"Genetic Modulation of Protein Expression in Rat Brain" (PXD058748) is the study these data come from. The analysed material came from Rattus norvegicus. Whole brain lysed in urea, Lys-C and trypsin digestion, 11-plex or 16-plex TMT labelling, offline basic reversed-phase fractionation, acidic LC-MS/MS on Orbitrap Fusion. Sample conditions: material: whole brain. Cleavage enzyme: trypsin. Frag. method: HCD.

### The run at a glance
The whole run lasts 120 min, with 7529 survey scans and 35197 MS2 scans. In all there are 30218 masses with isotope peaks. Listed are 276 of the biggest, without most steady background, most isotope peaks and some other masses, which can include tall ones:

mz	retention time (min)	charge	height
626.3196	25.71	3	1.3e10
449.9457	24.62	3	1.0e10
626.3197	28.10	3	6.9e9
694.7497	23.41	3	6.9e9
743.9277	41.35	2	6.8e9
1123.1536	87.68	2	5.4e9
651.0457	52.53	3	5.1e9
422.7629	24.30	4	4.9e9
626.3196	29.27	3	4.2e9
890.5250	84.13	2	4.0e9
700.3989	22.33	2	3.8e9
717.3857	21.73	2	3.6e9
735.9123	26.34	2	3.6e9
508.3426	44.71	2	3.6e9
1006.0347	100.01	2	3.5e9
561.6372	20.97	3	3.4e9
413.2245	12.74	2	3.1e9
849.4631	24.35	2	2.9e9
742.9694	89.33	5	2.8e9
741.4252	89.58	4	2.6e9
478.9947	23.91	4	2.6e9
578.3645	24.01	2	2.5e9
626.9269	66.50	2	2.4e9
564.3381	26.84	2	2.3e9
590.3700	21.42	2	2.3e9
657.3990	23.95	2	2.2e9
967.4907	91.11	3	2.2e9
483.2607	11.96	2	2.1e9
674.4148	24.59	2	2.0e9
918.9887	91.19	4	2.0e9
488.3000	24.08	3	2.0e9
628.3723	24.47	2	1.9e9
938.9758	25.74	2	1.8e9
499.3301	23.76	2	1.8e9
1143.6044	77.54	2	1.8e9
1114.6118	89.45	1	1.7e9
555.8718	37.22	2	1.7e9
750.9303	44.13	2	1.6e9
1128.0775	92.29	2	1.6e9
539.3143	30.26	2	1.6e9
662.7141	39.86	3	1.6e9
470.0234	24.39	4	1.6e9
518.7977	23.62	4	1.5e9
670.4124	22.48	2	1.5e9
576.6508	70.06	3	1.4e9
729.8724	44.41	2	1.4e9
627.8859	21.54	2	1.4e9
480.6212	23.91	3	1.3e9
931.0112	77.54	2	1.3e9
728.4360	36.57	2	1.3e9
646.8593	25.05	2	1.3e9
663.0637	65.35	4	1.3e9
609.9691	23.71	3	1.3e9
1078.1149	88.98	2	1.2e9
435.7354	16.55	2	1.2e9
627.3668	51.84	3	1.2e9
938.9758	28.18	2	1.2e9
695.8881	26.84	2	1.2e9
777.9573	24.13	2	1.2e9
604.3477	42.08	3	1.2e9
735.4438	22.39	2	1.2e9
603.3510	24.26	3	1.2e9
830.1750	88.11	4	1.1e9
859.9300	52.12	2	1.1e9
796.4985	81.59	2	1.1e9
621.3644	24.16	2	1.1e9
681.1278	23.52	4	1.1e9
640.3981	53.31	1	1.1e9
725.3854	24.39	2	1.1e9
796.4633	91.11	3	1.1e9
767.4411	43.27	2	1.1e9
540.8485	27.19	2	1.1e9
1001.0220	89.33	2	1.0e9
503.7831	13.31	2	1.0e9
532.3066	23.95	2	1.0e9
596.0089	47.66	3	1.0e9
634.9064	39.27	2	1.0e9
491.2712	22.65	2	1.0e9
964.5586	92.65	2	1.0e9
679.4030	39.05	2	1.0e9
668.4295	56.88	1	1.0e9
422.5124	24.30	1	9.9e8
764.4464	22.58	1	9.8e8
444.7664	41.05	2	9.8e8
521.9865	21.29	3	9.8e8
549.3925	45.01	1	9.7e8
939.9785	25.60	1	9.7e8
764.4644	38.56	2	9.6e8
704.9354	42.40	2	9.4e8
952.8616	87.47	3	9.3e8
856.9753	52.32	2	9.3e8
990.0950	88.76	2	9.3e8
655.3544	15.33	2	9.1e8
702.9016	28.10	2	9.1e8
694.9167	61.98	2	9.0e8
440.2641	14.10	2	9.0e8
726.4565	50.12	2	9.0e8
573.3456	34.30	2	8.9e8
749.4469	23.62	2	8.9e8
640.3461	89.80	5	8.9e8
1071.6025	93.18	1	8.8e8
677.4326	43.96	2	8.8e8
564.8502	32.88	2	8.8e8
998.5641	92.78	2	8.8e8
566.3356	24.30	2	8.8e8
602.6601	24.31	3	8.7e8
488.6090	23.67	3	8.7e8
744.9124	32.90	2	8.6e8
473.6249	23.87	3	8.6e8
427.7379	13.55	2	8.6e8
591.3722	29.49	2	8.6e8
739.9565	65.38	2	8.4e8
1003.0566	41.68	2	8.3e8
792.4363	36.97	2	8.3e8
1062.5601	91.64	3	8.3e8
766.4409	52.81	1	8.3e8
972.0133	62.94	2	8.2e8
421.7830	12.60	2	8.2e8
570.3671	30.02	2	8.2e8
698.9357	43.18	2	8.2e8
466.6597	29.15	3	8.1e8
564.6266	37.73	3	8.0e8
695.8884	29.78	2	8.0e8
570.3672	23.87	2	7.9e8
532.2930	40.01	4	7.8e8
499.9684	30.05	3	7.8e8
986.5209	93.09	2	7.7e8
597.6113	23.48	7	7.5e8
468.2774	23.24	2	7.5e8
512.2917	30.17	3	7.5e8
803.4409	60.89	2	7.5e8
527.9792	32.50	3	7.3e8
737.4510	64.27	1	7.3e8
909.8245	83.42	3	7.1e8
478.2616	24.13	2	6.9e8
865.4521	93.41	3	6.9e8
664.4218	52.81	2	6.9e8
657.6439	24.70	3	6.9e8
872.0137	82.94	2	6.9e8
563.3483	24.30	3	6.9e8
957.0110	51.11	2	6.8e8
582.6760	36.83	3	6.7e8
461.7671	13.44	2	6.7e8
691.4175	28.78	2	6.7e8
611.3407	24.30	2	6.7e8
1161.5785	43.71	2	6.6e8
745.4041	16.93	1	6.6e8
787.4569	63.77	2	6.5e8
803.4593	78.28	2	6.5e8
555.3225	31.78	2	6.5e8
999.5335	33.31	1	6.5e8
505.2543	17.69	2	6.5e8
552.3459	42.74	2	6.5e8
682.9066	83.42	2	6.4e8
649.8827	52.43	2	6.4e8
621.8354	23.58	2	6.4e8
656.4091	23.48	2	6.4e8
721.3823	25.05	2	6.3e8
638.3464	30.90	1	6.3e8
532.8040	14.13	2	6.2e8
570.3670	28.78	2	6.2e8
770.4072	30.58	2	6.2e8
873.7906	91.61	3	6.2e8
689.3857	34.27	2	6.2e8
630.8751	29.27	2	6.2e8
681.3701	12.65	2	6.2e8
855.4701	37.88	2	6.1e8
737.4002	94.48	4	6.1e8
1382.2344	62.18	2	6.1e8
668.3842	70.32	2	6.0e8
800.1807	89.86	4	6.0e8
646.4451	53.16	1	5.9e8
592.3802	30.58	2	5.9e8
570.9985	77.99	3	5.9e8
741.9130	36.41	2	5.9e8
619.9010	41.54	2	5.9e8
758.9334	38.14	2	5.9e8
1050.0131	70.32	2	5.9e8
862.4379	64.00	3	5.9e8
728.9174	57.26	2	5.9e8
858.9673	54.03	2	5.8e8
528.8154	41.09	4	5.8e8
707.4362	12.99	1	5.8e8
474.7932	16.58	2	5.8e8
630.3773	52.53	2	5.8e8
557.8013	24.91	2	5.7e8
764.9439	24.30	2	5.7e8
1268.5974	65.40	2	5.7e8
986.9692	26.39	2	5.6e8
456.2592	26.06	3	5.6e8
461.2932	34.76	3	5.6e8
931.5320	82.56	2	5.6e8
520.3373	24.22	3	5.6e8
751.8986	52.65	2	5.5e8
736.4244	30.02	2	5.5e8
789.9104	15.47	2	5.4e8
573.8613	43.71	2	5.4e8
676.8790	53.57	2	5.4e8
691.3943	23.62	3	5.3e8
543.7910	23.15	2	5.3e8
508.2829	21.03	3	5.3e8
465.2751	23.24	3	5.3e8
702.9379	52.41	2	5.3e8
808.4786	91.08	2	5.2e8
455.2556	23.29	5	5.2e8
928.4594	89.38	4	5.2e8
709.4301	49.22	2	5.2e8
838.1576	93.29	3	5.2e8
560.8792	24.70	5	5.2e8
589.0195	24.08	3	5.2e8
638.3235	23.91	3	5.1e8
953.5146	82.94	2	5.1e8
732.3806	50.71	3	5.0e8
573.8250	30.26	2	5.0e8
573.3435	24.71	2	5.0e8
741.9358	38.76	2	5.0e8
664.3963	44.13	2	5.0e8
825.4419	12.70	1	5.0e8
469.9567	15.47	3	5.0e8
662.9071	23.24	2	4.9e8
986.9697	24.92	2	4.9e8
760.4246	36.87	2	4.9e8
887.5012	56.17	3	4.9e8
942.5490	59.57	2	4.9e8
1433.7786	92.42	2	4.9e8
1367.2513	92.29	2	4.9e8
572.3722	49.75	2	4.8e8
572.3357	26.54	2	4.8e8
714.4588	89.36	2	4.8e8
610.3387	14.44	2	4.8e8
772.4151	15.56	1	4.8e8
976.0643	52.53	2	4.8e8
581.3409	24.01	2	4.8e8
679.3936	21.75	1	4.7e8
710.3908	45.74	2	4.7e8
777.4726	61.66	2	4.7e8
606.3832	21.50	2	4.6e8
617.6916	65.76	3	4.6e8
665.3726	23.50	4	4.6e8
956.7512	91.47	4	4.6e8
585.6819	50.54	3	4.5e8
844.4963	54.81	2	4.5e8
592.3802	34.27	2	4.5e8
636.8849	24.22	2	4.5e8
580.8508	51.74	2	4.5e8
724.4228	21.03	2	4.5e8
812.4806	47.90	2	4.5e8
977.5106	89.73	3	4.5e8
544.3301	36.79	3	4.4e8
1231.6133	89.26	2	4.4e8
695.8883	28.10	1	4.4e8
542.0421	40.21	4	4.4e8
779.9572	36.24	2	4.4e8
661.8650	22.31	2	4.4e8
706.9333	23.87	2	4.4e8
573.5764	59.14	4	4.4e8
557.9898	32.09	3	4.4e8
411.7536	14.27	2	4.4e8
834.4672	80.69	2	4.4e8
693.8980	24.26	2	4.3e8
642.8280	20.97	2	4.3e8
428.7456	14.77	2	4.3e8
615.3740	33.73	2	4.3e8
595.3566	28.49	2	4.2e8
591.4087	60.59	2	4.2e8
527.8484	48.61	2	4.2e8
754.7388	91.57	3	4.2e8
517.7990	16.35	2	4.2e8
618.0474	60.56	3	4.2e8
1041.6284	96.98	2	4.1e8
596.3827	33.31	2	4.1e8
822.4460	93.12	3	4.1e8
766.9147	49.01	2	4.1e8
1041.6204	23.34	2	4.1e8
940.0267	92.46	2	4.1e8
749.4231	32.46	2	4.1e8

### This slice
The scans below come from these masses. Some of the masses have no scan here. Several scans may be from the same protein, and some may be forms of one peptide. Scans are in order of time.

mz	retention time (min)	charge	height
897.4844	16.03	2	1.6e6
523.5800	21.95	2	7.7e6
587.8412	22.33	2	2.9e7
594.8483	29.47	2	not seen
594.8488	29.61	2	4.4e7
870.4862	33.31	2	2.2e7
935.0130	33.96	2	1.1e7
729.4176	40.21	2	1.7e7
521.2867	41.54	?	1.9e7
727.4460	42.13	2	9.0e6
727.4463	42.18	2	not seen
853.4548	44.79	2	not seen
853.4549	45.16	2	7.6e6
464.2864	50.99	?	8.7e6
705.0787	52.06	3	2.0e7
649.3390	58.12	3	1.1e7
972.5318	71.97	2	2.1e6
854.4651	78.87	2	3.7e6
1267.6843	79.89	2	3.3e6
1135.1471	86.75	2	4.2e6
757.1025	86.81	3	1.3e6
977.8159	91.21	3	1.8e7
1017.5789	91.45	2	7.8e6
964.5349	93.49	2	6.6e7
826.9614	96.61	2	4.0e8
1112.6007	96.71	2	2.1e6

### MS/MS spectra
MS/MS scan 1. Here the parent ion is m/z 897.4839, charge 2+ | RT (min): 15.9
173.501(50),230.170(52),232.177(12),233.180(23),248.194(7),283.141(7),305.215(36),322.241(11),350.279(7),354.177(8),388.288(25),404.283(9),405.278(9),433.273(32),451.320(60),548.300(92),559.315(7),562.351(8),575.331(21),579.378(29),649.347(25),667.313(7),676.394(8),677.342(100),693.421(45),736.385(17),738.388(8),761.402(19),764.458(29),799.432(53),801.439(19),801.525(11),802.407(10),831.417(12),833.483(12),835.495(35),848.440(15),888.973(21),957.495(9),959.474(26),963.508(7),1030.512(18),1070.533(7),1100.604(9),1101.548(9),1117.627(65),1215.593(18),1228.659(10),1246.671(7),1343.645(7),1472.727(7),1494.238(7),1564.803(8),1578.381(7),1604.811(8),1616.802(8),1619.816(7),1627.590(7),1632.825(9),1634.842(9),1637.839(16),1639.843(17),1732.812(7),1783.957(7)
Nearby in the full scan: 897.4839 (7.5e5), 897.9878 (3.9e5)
Assignment: (tmtpro)-QDEPGQAANQK(tmtpro)
Estimated confidence: 99%
Protein: AT-rich interactive domain-containing protein 2 (Arid2, D3ZJU0)
Ion assignments: 677.342 b3, 548.300 b2, 1117.627 y8, 451.320 y1, 693.421 y3, 305.215 cleaved tag, 835.495 y5, 433.273 b1, 579.378 y2, 764.458 y4, 959.474 b6, 649.347 a3, 888.973 p-NH3^2, 1215.593 b9, 1030.512 b7, 831.417 b5, 1228.659 y9-H2O, 1100.604 y8-NH3, 405.278 a1, 1101.548 b8, 562.351 y2-NH3, 354.177 internal PGQA, 676.394 y3-NH3, 559.315 y8^2, 1246.671 y9, 283.141 internal PGQ, 1343.645 b10

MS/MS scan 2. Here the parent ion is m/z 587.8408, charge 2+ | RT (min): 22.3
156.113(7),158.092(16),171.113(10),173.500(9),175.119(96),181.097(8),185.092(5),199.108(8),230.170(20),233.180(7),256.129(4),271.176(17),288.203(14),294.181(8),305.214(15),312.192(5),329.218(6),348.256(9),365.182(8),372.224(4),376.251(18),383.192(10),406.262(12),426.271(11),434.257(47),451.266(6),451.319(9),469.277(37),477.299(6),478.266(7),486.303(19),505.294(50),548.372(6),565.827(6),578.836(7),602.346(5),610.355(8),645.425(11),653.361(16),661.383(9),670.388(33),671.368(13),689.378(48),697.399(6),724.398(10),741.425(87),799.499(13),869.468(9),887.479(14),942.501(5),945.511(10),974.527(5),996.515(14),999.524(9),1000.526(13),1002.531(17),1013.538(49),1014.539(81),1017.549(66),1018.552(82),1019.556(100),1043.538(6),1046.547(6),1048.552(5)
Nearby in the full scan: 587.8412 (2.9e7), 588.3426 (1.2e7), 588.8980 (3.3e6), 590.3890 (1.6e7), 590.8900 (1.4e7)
Assignment: (tmtpro)-EAPSPTLR
Estimated confidence: 99%
Protein: Adenomatous polyposis coli protein (Apc, P70478)
Ion assignments: 175.119 y1, 741.425 y7, 505.294 b2, 689.378 b4, 434.257 b1, 469.277 y4-NH3, 670.388 y6, 486.303 y4, 271.176 y2-NH3, 653.361 y6-NH3, 158.092 y1-NH3, 305.214 cleaved tag, 288.203 y2, 887.479 b6, 671.368 b4-H2O, 406.262 a1, 724.398 y7-NH3, 171.113 internal PT-CO, 383.192 internal PSPT, 661.383 a4, 869.468 b6-H2O, 199.108 internal PT, 181.097 internal PT-H2O, 294.181 internal PTL-H2O, 578.836 p-H2O^2, 477.299 a2, 185.092 internal PS, 312.192 internal PTL, 602.346 b3, 256.129 internal APS, 372.224 y3-NH3

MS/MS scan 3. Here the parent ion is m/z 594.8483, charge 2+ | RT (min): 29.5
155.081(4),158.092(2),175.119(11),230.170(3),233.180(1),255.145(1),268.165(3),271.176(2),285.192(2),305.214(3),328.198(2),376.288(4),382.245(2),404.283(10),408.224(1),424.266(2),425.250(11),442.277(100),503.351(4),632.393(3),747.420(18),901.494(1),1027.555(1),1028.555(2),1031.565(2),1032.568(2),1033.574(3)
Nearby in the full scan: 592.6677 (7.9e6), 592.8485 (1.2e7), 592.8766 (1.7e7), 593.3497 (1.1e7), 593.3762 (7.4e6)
Assignment: (tmtpro)-VVEDPGIR
Estimated confidence: 99%
Protein: Stalled ribosome sensor GCN1 (Gcn1, F1LRI5)
Ion assignments: 442.277 y4, 747.420 b4, 425.250 y4-NH3, 175.119 y1, 404.283 b1, 376.288 a1, 155.081 internal PG, 503.351 b2, 305.214 cleaved tag, 268.165 internal PGI, 632.393 b3, 328.198 y3-NH3, 424.266 y4-H2O, 271.176 y2-NH3, 158.092 y1-NH3, 901.494 b6

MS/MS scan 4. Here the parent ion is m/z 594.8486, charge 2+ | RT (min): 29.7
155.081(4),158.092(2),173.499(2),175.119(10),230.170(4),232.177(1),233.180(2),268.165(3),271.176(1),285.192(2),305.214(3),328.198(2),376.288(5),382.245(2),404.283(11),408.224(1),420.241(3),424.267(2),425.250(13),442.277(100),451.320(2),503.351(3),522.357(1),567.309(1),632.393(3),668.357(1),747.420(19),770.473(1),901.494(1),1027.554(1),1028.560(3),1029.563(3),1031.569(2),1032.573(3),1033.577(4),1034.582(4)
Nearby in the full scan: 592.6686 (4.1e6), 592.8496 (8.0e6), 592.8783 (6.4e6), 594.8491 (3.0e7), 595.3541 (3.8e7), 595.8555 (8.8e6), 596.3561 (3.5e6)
Same precursor as scan 3 and at about the same time. The peaks in common include scan 3's b1, b2, b3, b4, b6, y1 and y4.
Assignment: (tmtpro)-VVEDPGIR
Estimated confidence: 99%
Protein: Stalled ribosome sensor GCN1 (Gcn1, F1LRI5)
Ion assignments: 442.277 y4, 747.420 b4, 425.250 y4-NH3, 404.283 b1, 175.119 y1, 376.288 a1, 155.081 internal PG, 632.393 b3, 268.165 internal PGI, 305.214 cleaved tag, 503.351 b2, 424.267 y4-H2O, 328.198 y3-NH3, 158.092 y1-NH3, 901.494 b6, 271.176 y2-NH3

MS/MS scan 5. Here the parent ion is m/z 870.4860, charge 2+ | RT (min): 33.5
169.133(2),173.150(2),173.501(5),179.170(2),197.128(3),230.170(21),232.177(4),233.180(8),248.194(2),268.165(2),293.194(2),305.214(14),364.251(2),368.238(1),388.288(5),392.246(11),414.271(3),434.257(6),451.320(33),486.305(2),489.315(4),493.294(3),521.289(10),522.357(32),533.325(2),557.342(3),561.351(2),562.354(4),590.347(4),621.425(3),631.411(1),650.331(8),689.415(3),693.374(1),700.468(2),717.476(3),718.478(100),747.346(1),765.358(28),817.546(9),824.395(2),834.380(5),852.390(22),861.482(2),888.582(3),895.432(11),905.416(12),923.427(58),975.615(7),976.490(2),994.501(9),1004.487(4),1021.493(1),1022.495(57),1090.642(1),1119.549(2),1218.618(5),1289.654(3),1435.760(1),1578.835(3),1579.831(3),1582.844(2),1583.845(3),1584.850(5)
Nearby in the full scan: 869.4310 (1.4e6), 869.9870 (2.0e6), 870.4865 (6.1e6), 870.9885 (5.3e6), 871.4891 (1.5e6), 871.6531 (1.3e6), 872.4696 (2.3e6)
Assignment: (tmtpro)-SEEDSAVPVAK(tmtpro)
Estimated confidence: 99%
Protein: WW domain-binding protein 11 (Wbp11, Q5PQQ2)
Ion assignments: 718.478 y4, 923.427 b6, 1022.495 b7, 451.320 y1, 522.357 y2, 765.358 b4, 852.390 b5, 305.214 cleaved tag, 905.416 b6-H2O, 895.432 a6, 392.246 b1, 521.289 b2, 994.501 a7, 817.546 y5, 650.331 b3, 975.615 y7, 1218.618 b9, 834.380 b5-H2O, 1004.487 b7-H2O, 621.425 y3, 1289.654 b10, 493.294 a2, 888.582 y6, 197.128 internal VP, 824.395 a5, 700.468 y4-H2O, 861.482 p-H2O^2, 268.165 internal AVP, 364.251 a1, 1119.549 b8, 169.133 internal VP-CO, 1090.642 y8, 747.346 b4-H2O

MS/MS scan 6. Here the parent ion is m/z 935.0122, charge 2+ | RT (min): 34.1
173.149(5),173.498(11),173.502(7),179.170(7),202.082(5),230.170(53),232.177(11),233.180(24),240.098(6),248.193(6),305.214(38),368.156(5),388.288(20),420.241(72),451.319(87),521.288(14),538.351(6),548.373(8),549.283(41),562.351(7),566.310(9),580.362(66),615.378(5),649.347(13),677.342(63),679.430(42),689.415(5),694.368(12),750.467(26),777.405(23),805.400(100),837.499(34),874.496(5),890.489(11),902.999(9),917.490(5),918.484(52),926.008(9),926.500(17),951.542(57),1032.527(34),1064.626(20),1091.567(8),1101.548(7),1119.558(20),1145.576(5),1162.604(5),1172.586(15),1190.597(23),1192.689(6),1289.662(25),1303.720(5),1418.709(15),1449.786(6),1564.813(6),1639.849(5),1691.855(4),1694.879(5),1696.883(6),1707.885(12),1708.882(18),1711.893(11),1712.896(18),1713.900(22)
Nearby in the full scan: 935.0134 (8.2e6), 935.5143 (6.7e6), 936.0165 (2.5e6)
Assignment: (tmtpro)-DEQQINSAVEK(tmtpro)
Estimated confidence: 99%
Protein: Hydroxysteroid dehydrogenase-like protein 2 (Hsdl2, Q4V8F9)
Ion assignments: 805.400 b4, 451.319 y1, 420.241 b1, 580.362 y2, 677.342 b3, 951.542 y6, 918.484 b5, 679.430 y3, 549.283 b2, 305.214 cleaved tag, 837.499 y5, 1032.527 b6, 750.467 y4, 1289.662 b9, 777.405 a4, 1190.597 b8, 1064.626 y7, 1119.558 b7, 926.500 p-NH3^2, 1172.586 b8-H2O, 1418.709 b10, 521.288 a2, 649.347 a3, 890.489 a5, 926.008 p-H2O^2, 1091.567 a7, 562.351 y2-H2O, 1101.548 b7-H2O, 1449.786 y10, 1192.689 y8, 1162.604 a8, 1303.720 y9-NH3, 202.082 internal NS

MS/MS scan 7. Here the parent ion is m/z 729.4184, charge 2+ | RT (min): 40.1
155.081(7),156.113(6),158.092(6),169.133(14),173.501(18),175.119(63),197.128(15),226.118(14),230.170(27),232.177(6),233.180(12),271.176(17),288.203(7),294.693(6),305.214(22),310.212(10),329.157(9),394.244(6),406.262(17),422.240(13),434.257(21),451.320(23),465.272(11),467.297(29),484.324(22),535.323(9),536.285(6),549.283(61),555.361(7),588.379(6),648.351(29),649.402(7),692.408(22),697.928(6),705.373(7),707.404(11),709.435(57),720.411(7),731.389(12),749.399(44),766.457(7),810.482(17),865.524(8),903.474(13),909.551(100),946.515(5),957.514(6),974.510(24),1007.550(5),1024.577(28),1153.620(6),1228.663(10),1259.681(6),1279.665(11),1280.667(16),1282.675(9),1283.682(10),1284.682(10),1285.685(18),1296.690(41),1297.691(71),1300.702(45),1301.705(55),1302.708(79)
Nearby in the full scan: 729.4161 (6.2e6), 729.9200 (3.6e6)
Assignment: (tmtpro)-EDVTPGAPVLR
Estimated confidence: 99%
Protein: Cadherin EGF LAG seven-pass G-type receptor 2 (Celsr2, A6HV01)
Ion assignments: 909.551 y9, 175.119 y1, 549.283 b2, 709.435 y7, 749.399 b4, 467.297 y4-NH3, 648.351 b3, 1024.577 y10, 974.510 b7, 305.214 cleaved tag, 692.408 y7-NH3, 484.324 y4, 434.257 b1, 810.482 y8, 271.176 y2-NH3, 406.262 a1, 197.128 internal PV, 169.133 internal PV-CO, 226.118 internal PGA, 422.240 internal PGAPV, 903.474 b6, 731.389 b4-H2O, 310.212 internal PVL, 535.323 internal PGAPVL, 555.361 y5, 720.411 p-H2O^2, 288.203 y2, 155.081 internal PG, 158.092 y1-NH3, 946.515 a7, 1007.550 y10-NH3

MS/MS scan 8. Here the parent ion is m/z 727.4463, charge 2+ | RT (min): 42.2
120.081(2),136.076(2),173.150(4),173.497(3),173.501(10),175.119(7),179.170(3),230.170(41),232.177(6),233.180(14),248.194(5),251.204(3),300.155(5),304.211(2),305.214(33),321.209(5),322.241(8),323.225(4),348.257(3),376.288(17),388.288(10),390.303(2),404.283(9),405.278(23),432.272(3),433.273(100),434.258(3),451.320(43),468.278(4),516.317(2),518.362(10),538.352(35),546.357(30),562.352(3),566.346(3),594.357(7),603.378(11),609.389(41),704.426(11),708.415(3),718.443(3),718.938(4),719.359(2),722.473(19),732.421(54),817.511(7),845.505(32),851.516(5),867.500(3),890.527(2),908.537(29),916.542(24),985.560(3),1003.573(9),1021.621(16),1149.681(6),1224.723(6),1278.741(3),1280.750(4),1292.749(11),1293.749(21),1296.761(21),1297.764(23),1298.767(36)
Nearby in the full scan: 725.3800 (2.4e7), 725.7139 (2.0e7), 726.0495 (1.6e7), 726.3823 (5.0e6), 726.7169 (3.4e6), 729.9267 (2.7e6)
Assignment: (tmtpro)-QLGELASK(tmtpro)
Estimated confidence: 55%
Not ruled out: (tmtpro)-LQGELASK(tmtpro), 20%
Ion assignments for the leading candidate: 433.273 b1, 732.421 b4, 451.320 y1, 609.389 y3, 538.352 y2, 305.214 cleaved tag, 845.505 b5, 546.357 b2, 908.537 y6, 916.542 b6, 405.278 a1, 722.473 y4, 1021.621 y7, 704.426 a4, 603.378 b3, 518.362 a2, 1003.573 b7, 817.511 a5, 851.516 y5, 300.155 internal LGE, 718.938 p-NH3^2, 718.443 p-H2O^2, 985.560 b7-H2O, 890.527 y6-H2O

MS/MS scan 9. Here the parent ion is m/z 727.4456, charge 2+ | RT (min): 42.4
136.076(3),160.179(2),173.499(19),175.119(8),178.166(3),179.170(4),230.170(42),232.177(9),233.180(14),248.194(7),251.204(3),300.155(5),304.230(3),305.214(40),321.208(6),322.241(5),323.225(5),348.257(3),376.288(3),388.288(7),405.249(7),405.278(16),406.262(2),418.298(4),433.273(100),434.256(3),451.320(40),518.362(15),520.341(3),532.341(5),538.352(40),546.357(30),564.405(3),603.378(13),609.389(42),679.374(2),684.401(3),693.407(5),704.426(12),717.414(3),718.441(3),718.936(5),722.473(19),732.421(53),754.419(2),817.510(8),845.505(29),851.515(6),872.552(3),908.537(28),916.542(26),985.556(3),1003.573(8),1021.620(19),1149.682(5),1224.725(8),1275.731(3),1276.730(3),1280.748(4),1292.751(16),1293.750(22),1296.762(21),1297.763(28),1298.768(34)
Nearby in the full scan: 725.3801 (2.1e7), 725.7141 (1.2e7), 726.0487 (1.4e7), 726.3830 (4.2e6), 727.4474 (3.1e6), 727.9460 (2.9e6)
Assignment: (tmtpro)-LQGELASK(tmtpro)
Estimated confidence: 99%
Protein: LSM12 homolog (Lsm12, A0ABK0LSQ5)
Ion assignments: 732.421 b4, 609.389 y3, 451.320 y1, 305.214 cleaved tag, 538.352 y2, 546.357 b2, 845.505 b5, 908.537 y6, 916.542 b6, 722.473 y4, 518.362 a2, 603.378 b3, 704.426 a4, 1003.573 b7, 817.510 a5, 851.515 y5, 300.155 internal GEL, 718.936 p-NH3^2, 418.298 b1, 718.441 p-H2O^2, 520.341 y2-H2O, 985.556 b7-H2O

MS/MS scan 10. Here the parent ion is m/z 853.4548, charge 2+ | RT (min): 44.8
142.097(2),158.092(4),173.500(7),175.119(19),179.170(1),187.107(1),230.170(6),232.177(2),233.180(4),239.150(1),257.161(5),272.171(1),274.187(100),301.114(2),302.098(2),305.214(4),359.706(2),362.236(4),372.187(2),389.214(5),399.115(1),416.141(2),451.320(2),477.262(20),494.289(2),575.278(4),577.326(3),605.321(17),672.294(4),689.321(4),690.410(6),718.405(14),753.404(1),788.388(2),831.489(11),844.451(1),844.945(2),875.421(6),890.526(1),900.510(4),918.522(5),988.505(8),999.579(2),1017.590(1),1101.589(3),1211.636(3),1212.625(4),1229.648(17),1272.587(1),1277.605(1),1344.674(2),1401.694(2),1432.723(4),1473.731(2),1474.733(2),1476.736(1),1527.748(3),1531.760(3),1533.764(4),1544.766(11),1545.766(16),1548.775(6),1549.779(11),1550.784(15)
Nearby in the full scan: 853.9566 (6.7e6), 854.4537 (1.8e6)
Assignment: (tmtpro)-GDQILSVNGEDVR
Estimated confidence: 99%
Protein: InaD-like protein (Patj, F1MAD2)
Ion assignments: 274.187 y2, 477.262 b2, 175.119 y1, 1229.648 y11, 605.321 b3, 718.405 b4, 831.489 b5, 988.505 y9, 690.410 a4, 875.421 y8, 918.522 b6, 257.161 y2-NH3, 389.214 y3, 900.510 b6-H2O, 1212.625 y11-NH3, 305.214 cleaved tag, 362.236 b1, 672.294 y6-NH3, 689.321 y6, 1432.723 b11, 575.278 y5, 158.092 y1-NH3, 1101.589 y10, 577.326 a3, 1211.636 y11-H2O, 372.187 y3-NH3, 788.388 y7, 844.945 p-NH3^2, 999.579 b7-H2O, 416.141 internal NGED, 1344.674 y12, 302.098 internal GED, 301.114 internal NGE, 844.451 p-H2O^2, 1017.590 b7, 187.107 internal SV, 890.526 a6

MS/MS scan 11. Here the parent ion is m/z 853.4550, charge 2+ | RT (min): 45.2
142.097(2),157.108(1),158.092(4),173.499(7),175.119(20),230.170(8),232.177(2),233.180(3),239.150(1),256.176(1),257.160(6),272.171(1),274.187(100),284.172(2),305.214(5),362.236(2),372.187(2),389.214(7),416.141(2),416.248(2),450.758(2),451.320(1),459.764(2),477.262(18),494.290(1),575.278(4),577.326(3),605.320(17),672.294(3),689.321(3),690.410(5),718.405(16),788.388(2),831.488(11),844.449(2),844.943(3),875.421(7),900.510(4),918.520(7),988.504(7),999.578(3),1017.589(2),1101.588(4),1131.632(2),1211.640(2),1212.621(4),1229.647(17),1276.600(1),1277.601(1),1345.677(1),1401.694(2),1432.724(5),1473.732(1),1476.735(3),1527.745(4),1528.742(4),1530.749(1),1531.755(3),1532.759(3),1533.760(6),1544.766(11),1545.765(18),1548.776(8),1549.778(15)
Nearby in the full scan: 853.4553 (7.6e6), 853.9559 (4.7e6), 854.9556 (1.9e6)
Same precursor as scan 10 and at about the same time. The peaks in common include that scan's y3, y5, y6, y7, y8, y9, y10 and y11.
Assignment: (tmtpro)-GDQILSVNGEDVR
Estimated confidence: 99%
Protein: InaD-like protein (Patj, F1MAD2)
Ion assignments: 274.187 y2, 175.119 y1, 477.262 b2, 605.320 b3, 1229.647 y11, 718.405 b4, 831.488 b5, 988.504 y9, 875.421 y8, 918.520 b6, 389.214 y3, 257.160 y2-NH3, 1432.724 b11, 690.410 a4, 305.214 cleaved tag, 1212.621 y11-NH3, 900.510 b6-H2O, 575.278 y5, 1101.588 y10, 158.092 y1-NH3, 577.326 a3, 999.578 b7-H2O, 672.294 y6-NH3, 689.321 y6, 844.943 p-NH3^2, 788.388 y7, 362.236 b1, 844.449 p-H2O^2, 416.141 internal NGED, 372.187 y3-NH3, 1131.632 b8, 1017.589 b7, 1211.640 y11-H2O, 256.176 y2-H2O, 157.108 y1-H2O

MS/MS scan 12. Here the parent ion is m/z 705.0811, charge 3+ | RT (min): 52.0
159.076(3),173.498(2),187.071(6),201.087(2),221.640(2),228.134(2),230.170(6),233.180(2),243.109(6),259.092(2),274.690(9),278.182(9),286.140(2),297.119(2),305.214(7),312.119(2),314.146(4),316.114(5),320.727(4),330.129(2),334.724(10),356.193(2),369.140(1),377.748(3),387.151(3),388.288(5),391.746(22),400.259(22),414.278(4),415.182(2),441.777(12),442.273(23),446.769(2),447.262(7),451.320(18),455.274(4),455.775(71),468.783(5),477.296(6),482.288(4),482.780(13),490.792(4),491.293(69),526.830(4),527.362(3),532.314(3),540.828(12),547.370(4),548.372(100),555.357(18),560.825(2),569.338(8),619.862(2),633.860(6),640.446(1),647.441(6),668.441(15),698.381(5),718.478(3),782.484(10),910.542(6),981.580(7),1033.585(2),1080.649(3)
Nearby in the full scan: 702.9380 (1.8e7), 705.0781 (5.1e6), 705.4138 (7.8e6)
Assignment: (tmtpro)-HLLNQAVGEEAVPK(tmtpro)
Estimated confidence: 99%
Protein: Nuclear speckle splicing regulatory protein 1 (Nsrp1, Q4FZU3)
Ion assignments: 548.372 y2, 455.775 b5^2, 491.293 b6^2, 442.273 b1, 391.746 b4^2, 451.320 y1, 555.357 b2, 668.441 b3, 482.780 b6-NH3^2, 540.828 b7^2, 334.724 b3^2, 782.484 b4, 274.690 y2^2, 278.182 b2^2, 569.338 b8^2, 447.262 b5-NH3^2, 981.580 b6, 305.214 cleaved tag, 910.542 b5, 647.441 y3, 243.109 internal NQ, 633.860 b9^2, 187.071 internal GE, 316.114 internal GEE, 698.381 b10^2, 482.288 b6-H2O^2, 414.278 a1, 314.146 internal NQA, 387.151 internal GEEA, 532.314 b7-NH3^2, 1080.649 b7, 718.478 y4, 159.076 internal GE-CO, 527.362 a2, 330.129 internal EEA, 560.825 b8-NH3^2, 259.092 internal EE, 221.640 b1^2, 201.087 internal EA, 228.134 internal LN, 446.769 b5-H2O^2, 312.119 internal EEA-H2O, 1033.585 y7, 356.193 internal LNQ, 286.140 internal VGE, 415.182 internal VGEE, 640.446 a3

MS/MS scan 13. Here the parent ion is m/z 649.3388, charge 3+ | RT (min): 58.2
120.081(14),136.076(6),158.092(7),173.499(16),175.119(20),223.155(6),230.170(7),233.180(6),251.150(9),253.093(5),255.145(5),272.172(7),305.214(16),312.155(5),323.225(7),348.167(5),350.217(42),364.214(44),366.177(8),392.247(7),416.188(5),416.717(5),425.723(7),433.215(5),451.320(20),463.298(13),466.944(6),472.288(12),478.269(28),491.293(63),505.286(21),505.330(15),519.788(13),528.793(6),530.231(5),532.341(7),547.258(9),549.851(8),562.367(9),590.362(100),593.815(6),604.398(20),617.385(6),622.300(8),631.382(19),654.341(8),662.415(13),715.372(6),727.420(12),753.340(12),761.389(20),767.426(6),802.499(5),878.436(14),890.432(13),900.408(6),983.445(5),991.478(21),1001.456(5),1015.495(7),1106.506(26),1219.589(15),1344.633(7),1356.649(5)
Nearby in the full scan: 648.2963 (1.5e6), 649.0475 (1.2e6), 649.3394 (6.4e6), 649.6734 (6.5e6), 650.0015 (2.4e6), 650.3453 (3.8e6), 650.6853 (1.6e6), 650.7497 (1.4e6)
Assignment: (tmtpro)-WVHLDTEITNNSGR
Estimated confidence: 99%
Protein: Membrane-associated phosphatidylinositol transfer protein 3 (Pitpnm3, M0RDK4)
Ion assignments: 590.362 b2, 491.293 b1, 364.214 b3^2, 350.217 internal VHL, 478.269 b5^2, 1106.506 y10, 991.478 y9, 761.389 y7, 175.119 y1, 305.214 cleaved tag, 1219.589 y11, 463.298 a1, 890.432 y8, 519.788 b6-H2O^2, 727.420 b3, 251.150 internal HL, 562.367 a2, 547.258 y5, 366.177 internal HLD, 158.092 y1-NH3, 223.155 internal HL-CO, 528.793 b6^2, 433.215 y4, 530.231 y5-NH3, 1356.649 y12, 416.188 y4-NH3
Further peaks fit a co-eluting peptide: (tmtpro)-SDDMFTFHGPGK(tmtpro), charge 3, m/z 649.67; its peaks: 451.320 y1, 622.300 b3, 662.415 y4, 753.340 b4, 900.408 b5, 1001.456 b6

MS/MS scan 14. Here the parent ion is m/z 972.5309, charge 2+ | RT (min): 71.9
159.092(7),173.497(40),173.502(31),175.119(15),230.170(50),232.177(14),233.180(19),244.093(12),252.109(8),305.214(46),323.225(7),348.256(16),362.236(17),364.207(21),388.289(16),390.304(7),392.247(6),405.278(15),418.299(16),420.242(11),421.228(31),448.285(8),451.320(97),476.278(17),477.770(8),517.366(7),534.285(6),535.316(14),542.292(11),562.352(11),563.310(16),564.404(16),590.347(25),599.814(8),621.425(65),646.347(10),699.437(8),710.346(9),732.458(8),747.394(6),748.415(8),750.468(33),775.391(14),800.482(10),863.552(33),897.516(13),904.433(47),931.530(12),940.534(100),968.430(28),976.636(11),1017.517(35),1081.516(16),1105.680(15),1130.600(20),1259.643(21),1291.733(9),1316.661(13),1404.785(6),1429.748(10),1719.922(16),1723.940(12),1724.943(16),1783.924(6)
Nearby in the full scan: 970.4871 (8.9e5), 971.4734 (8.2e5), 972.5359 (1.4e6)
Assignment: (tmtpro)-GNSM(ox)EEILEGLK(tmtpro)
Estimated confidence: 99%
Protein: Serine protease inhibitor A3N (Serpina3n, P09006)
Ion assignments: 940.534 p-CH4SO^2, 451.320 y1, 621.425 y3, 904.433 b6-CH4SO, 305.214 cleaved tag, 1017.517 b7-CH4SO, 863.552 y5, 750.468 y4, 968.430 b6, 1259.643 b9-CH4SO, 1130.600 b8-CH4SO, 476.278 b2, 362.236 b1, 564.404 y2, 1081.516 b7, 563.310 b3, 1105.680 y7, 535.316 a3, 775.391 b5-CH4SO, 1316.661 b10-CH4SO, 976.636 y6, 646.347 b4-CH4SO, 1429.748 b11-CH4SO, 710.346 b4, 448.285 a2, 732.458 y4-H2O, 1404.785 y10-CH4SO

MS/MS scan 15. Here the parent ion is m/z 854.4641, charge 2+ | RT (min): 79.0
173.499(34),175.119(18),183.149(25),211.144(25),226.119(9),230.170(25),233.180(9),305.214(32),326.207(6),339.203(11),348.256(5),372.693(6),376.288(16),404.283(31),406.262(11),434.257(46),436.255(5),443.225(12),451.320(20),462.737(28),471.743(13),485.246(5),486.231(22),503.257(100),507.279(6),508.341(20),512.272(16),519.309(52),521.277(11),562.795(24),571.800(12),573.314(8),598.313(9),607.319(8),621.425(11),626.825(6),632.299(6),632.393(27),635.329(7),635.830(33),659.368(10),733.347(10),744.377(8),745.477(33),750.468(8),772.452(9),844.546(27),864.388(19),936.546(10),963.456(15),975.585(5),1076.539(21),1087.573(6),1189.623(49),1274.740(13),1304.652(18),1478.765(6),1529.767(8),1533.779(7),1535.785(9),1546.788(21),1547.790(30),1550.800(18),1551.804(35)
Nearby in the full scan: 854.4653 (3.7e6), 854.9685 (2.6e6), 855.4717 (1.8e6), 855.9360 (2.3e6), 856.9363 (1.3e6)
Assignment: (tmtpro)-VDILVMTEPSSGR
Estimated confidence: 99%
Protein: Membrane-associated phosphatidylinositol transfer protein 3 (Pitpnm3, M0RDK4)
Ion assignments: 503.257 y5, 519.309 b2, 1189.623 y11, 745.477 b4, 305.214 cleaved tag, 404.283 b1, 632.393 b3, 844.546 b5, 486.231 y5-NH3, 1076.539 y10, 864.388 y8, 175.119 y1, 1304.652 y12, 376.288 a1, 963.456 y9, 733.347 y7, 632.299 y6, 485.246 y5-H2O, 975.585 b6

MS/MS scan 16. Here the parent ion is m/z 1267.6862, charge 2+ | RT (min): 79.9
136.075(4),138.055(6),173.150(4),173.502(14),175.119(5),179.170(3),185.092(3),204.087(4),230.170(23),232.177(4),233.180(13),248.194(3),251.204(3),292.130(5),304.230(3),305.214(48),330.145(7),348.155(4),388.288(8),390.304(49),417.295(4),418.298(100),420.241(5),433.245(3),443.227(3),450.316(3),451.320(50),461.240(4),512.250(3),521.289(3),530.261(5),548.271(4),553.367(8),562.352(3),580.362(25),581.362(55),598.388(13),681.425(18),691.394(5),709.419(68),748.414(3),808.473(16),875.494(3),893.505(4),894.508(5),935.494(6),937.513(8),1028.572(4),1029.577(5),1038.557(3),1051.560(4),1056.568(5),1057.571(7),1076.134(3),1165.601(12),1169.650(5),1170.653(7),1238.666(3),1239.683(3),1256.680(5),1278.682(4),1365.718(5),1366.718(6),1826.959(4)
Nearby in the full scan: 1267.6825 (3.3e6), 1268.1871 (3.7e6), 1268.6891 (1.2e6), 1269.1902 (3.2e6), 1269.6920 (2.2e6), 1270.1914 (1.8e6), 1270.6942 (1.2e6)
Assignment: (tmtpro)-IYQPSYLSINNEVEEK(tmtpro)
Estimated confidence: 99%
Protein: mitogen-activated protein kinase kinase kinase (Map3k5, A0A8I6AEL0)
Ion assignments: 418.298 b1, 709.419 b3, 581.362 b2, 451.320 y1, 390.304 a1, 305.214 cleaved tag, 580.362 y2, 681.425 a3, 808.473 y4, 1165.601 y7, 553.367 a2, 937.513 y5, 330.145 internal PSY-H2O, 1366.718 y9 M+1, 691.394 y3-H2O, 1365.718 y9, 1029.577 a6 M+1, 1169.650 b7, 292.130 internal YQ, 1056.568 b6, 1256.680 b8, 548.271 internal PSYLS, 461.240 internal PSYL, 1278.682 y8, 1028.572 a6, 893.505 b5, 348.155 internal PSY, 1051.560 y6, 136.075 Y immonium, 562.352 y2-H2O, 185.092 internal PS, 1038.557 b6-H2O, 875.494 b5-H2O, 1238.666 b8-H2O

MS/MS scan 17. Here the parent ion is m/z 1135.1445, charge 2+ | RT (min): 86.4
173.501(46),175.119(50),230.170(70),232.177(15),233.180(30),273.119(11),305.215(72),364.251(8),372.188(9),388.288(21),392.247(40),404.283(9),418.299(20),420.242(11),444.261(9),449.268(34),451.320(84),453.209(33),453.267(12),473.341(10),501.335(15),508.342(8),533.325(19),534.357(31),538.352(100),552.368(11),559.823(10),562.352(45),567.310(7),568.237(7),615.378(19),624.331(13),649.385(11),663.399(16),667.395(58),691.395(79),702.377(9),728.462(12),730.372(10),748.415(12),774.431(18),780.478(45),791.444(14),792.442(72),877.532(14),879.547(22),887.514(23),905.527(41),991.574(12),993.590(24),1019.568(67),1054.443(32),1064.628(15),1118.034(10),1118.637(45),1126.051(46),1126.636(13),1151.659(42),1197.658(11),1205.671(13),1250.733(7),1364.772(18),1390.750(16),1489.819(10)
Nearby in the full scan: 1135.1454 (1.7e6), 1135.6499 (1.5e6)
Assignment: (tmtpro)-SGLETINVSANVLESK(tmtpro)
Estimated confidence: 99%
Protein: A-kinase anchor protein SPHKAP (Sphkap, P0C6C0)
Ion assignments: 538.352 y2, 451.320 y1, 691.395 b4, 305.215 cleaved tag, 792.442 b5, 1019.568 b7, 667.395 y3, 1118.637 b8, 562.352 b3, 780.478 y4, 1151.659 y8, 905.527 b6, 392.247 b1, 449.268 b2, 534.357 a3, 993.590 y6, 887.514 b6-H2O, 879.547 y5, 774.431 b5-H2O, 1364.772 y10, 663.399 a4, 1390.750 b11, 1064.628 y7, 877.532 a6, 1126.636 p-NH3^2, 1205.671 b9, 991.574 a7, 273.119 internal SAN, 649.385 y3-H2O, 1489.819 b12, 372.188 internal NVSA, 364.251 a1, 1250.733 y9

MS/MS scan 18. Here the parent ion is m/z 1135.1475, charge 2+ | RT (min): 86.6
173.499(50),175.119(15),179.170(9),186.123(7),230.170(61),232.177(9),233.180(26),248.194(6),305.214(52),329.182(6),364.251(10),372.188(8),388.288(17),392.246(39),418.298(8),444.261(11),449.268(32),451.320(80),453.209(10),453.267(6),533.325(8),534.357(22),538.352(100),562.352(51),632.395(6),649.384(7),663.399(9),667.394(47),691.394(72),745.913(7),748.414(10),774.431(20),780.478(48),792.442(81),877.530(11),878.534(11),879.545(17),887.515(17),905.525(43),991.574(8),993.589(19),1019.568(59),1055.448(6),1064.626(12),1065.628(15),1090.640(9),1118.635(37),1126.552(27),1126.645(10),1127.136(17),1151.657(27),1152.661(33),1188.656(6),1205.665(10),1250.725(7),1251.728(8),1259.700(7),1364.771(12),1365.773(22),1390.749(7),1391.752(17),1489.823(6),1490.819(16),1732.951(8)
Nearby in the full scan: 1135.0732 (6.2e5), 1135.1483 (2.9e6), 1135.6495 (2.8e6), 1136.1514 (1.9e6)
The same precursor as scan 17 and at about the same time. The peaks in common include scan 17's y3, y4, y5, y6, y7, y8, y9 and y10.
Assignment: (tmtpro)-SGLETINVSANVLESK(tmtpro)
Estimated confidence: 99%
Protein: A-kinase anchor protein SPHKAP (Sphkap, P0C6C0)
Ion assignments: 538.352 y2, 792.442 b5, 451.320 y1, 691.394 b4, 1019.568 b7, 305.214 cleaved tag, 562.352 b3, 780.478 y4, 667.394 y3, 905.525 b6, 392.246 b1, 1118.635 b8, 1152.661 y8 M+1, 449.268 b2, 1151.657 y8, 534.357 a3, 774.431 b5-H2O, 993.589 y6, 887.515 b6-H2O, 879.545 y5, 1065.628 y7 M+1, 1064.626 y7, 1364.771 y10, 878.534 a6 M+1, 877.530 a6, 1205.665 b9, 364.251 a1, 663.399 a4, 1090.640 a8, 372.188 internal NVSA, 991.574 a7, 1251.728 y9 M+1, 1390.749 b11, 649.384 y3-H2O, 1250.725 y9, 329.182 internal TIN, 1489.823 b12

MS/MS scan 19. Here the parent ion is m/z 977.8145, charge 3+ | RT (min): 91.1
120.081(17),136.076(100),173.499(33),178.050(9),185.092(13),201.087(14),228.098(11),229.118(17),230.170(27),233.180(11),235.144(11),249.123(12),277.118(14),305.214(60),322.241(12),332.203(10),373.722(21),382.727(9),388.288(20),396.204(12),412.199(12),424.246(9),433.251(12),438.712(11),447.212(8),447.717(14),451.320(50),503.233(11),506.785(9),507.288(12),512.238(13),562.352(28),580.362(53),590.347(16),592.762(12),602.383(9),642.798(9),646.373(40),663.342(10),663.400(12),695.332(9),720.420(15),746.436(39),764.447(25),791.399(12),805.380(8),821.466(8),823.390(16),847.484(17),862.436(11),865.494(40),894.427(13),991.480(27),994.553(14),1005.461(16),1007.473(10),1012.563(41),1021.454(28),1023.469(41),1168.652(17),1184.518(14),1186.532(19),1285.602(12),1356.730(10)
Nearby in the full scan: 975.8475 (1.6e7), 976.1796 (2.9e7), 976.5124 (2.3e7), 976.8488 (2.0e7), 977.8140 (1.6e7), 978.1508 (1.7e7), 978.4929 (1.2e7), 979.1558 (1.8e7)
Assignment: (tmtpro)-WGDAGAEYVMESTGIFTTMEK(tmtpro)
Estimated confidence: 90%
Protein: a variant or close relative of Glyceraldehyde-3-phosphate dehydrogenase (Gapdh, P04797)
Ion assignments: 136.076 Y immonium, 305.214 cleaved tag, 580.362 y2, 451.320 y1, 562.352 y2-H2O, 991.480 b7, 120.081 F immonium, 791.399 b5, 862.436 b6, 663.342 b3

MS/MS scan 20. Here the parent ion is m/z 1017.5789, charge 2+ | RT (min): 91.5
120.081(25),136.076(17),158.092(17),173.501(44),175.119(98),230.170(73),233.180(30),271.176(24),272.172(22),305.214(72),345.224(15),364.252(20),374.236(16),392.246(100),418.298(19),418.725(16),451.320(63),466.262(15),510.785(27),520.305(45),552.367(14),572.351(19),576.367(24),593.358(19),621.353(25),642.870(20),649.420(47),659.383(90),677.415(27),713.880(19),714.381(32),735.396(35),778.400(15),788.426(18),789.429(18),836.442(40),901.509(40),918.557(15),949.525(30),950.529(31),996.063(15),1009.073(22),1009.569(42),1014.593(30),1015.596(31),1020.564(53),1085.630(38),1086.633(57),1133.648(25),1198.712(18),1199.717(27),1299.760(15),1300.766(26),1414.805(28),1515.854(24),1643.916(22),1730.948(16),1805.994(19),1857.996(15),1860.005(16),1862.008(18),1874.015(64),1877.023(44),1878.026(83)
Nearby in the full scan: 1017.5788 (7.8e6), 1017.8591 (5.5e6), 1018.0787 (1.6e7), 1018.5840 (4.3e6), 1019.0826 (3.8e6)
Assignment: (tmtpro)-SQTNTLAIIESGGGILR
Estimated confidence: 99%
Protein: Adenomatous polyposis coli protein (Apc, P70478)
Ion assignments: 392.246 b1, 175.119 y1, 659.383 y7, 305.214 cleaved tag, 1020.564 b7, 520.305 b2, 1009.569 p-NH3^2 M+1, 901.509 y9, 836.442 b5, 1085.630 y11, 735.396 b4, 1015.596 y10 M+1, 950.529 b6 M+1, 1014.593 y10, 949.525 b6, 621.353 b3, 1133.648 b8, 271.176 y2-NH3, 1009.073 p-NH3^2, 364.252 a1, 572.351 y6, 593.358 a3, 789.429 y8 M+1, 788.426 y8, 1198.712 y12, 158.092 y1-NH3, 1299.760 y13

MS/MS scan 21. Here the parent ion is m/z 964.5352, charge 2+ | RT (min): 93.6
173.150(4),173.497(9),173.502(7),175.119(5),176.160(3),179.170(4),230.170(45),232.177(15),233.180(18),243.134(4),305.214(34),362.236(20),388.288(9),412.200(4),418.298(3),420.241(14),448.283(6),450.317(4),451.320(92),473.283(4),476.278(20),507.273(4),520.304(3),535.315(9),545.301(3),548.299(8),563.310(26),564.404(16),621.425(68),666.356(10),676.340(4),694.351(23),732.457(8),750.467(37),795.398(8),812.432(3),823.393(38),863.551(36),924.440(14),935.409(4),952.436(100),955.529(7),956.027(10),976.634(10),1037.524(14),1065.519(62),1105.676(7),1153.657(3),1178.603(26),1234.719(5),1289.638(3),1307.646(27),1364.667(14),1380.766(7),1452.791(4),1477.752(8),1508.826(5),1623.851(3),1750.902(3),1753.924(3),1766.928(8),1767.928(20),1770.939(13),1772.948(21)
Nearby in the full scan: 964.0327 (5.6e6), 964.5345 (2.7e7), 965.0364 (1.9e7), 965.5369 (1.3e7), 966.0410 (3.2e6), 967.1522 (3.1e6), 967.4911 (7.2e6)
Relative to scan 14, the neutral mass is about 15.99 Da lighter. Shared peaks include that scan's b3, y1, y2, y3, y4, y5, y6 and y7. Shifted by that mass: scan 14's b4 to 694.351, b6 to 952.436, b7 to 1065.519.
Assignment: (tmtpro)-GNSMEEILEGLK(tmtpro)
Estimated confidence: 99%
Protein: Serine protease inhibitor A3N (Serpina3n, P09006)
Ion assignments: 952.436 b6, 451.320 y1, 621.425 y3, 1065.519 b7, 823.393 b5, 750.467 y4, 863.551 y5, 305.214 cleaved tag, 1307.646 b9, 563.310 b3, 1178.603 b8, 694.351 b4, 362.236 b1, 476.278 b2, 564.404 y2, 1037.524 a7, 924.440 a6, 1364.667 b10, 976.634 y6, 666.356 a4, 956.027 p-NH3^2, 535.315 a3, 732.457 y4-H2O, 1477.752 b11, 795.398 a5, 955.529 p-H2O^2, 1105.676 y7, 448.283 a2, 1234.719 y8, 676.340 b4-H2O, 243.134 internal EI, 935.409 b6-NH3, 1452.791 y10, 1289.638 b9-H2O, 545.301 b3-H2O

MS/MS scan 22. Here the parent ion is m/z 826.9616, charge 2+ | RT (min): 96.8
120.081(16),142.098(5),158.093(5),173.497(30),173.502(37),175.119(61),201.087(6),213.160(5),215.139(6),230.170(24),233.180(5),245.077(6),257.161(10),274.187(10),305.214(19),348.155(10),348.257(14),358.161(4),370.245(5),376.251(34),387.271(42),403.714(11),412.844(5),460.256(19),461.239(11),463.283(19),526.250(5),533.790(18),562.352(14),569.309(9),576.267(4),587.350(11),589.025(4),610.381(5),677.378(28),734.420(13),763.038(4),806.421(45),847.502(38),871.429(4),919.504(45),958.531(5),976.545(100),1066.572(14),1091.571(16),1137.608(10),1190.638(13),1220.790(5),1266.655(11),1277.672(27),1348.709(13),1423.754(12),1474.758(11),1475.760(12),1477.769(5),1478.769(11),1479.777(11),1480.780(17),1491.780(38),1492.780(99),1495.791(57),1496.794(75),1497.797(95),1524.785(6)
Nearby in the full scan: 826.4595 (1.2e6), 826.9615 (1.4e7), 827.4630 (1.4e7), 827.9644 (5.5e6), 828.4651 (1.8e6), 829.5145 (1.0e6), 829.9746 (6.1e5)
Assignment: (tmtpro)-ASVDELFAEIVR
Estimated confidence: 99%
Protein: Ras-related protein Rap-2b (Rap2b, P61227)
Ion assignments: 976.545 y8, 175.119 y1, 919.504 b6, 806.421 b5, 387.271 y3, 847.502 y7, 376.251 b1, 677.378 b4, 1277.672 y11, 305.214 cleaved tag, 463.283 b2, 120.081 F immonium, 1091.571 y9, 348.257 a1, 1066.572 b7, 562.352 b3, 1190.638 y10, 734.420 y6, 1266.655 b9, 587.350 y5, 461.239 internal ELFA, 348.155 internal FAE, 274.187 y2, 257.161 y2-NH3, 1137.608 b8, 245.077 internal DE, 201.087 internal AE, 213.160 internal IV, 958.531 y8-H2O, 370.245 y3-NH3, 158.093 y1-NH3, 358.161 internal DEL

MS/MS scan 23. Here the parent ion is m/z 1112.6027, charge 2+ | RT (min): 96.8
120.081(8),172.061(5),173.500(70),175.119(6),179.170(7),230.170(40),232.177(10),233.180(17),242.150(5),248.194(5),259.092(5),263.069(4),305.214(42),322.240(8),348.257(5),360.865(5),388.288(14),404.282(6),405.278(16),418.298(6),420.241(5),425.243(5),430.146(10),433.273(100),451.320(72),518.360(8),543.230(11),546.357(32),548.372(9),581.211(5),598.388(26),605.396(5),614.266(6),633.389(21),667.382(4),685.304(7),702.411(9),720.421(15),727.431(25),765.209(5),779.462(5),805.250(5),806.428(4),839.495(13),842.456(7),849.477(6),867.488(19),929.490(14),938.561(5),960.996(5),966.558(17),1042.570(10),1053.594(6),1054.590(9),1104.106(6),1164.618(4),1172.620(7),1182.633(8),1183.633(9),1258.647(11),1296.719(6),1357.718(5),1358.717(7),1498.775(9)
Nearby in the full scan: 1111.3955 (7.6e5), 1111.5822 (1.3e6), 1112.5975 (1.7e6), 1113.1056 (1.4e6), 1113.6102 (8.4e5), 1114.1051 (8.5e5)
Assignment: (tmtpro)-QISSFVSEISDEFK(tmtpro)
Estimated confidence: 99%
Protein: Coatomer subunit gamma-2 (Copg2, D4ABY2)
Ion assignments: 433.273 b1, 451.320 y1, 305.214 cleaved tag, 546.357 b2, 598.388 y2, 727.431 y3, 633.389 b3, 867.488 b5, 966.558 b6, 405.278 a1, 720.421 b4, 929.490 y5, 839.495 a5, 1258.647 y8, 1042.570 y6, 1183.633 b8 M+1, 702.411 b4-H2O, 1182.633 b8, 518.360 a2, 120.081 F immonium, 1358.717 y9 M+1, 842.456 y4, 849.477 b5-H2O, 1053.594 b7, 1357.718 y9, 938.561 a6, 605.396 a3, 1164.618 b8-H2O

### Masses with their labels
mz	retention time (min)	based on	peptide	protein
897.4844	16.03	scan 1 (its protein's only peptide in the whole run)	(tmtpro)-QDEPGQAANQK(tmtpro)	Arid2 (rests on one peptide)
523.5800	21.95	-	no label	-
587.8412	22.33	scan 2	(tmtpro)-EAPSPTLR	Apc
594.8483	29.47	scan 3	(tmtpro)-VVEDPGIR	Gcn1
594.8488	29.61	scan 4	(tmtpro)-VVEDPGIR	Gcn1
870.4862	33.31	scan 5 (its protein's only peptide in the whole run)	(tmtpro)-SEEDSAVPVAK(tmtpro)	Wbp11 (rests on one peptide)
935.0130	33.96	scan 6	(tmtpro)-DEQQINSAVEK(tmtpro)	Hsdl2
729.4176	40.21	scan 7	(tmtpro)-EDVTPGAPVLR	Celsr2
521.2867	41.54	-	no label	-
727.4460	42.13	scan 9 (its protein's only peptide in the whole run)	(tmtpro)-LQGELASK(tmtpro)	Lsm12 (rests on one peptide)
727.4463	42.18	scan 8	(tmtpro)-QLGELASK(tmtpro) (uncertain)	-
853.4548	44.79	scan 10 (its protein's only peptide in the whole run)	(tmtpro)-GDQILSVNGEDVR	Patj (rests on one peptide)
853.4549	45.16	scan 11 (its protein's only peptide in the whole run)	(tmtpro)-GDQILSVNGEDVR	Patj (rests on one peptide)
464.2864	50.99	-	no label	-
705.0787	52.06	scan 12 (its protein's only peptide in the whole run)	(tmtpro)-HLLNQAVGEEAVPK(tmtpro)	Nsrp1 (rests on one peptide)
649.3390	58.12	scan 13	(tmtpro)-WVHLDTEITNNSGR	Pitpnm3
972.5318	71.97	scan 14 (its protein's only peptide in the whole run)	(tmtpro)-GNSM(ox)EEILEGLK(tmtpro)	Serpina3n (rests on one peptide)
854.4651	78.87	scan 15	(tmtpro)-VDILVMTEPSSGR	Pitpnm3
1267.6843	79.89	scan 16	(tmtpro)-IYQPSYLSINNEVEEK(tmtpro)	Map3k5
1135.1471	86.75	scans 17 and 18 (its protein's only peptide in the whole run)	(tmtpro)-SGLETINVSANVLESK(tmtpro)	Sphkap (rests on one peptide)
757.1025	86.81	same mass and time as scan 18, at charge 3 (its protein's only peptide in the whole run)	(tmtpro)-SGLETINVSANVLESK(tmtpro)	Sphkap (rests on one peptide)
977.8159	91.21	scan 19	(tmtpro)-WGDAGAEYVMESTGIFTTMEK(tmtpro)	a variant or close relative of Gapdh
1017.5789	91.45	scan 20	(tmtpro)-SQTNTLAIIESGGGILR	Apc
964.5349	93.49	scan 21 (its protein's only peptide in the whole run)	(tmtpro)-GNSMEEILEGLK(tmtpro)	Serpina3n (rests on one peptide)
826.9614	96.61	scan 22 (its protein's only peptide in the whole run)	(tmtpro)-ASVDELFAEIVR	Rap2b (rests on one peptide)
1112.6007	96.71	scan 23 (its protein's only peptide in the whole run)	(tmtpro)-QISSFVSEISDEFK(tmtpro)	Copg2 (rests on one peptide)

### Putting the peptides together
- Scans 2 and 20: 2 peptides of Adenomatous polyposis coli protein (Apc, P70478). These scans cover residues 622-638 and 2446-2453 of its 2842 residues.
- Scans 13 and 15: 2 peptides of Membrane-associated phosphatidylinositol transfer protein 3 (Pitpnm3, M0RDK4). These scans cover residues 670-696 of its 974 residues.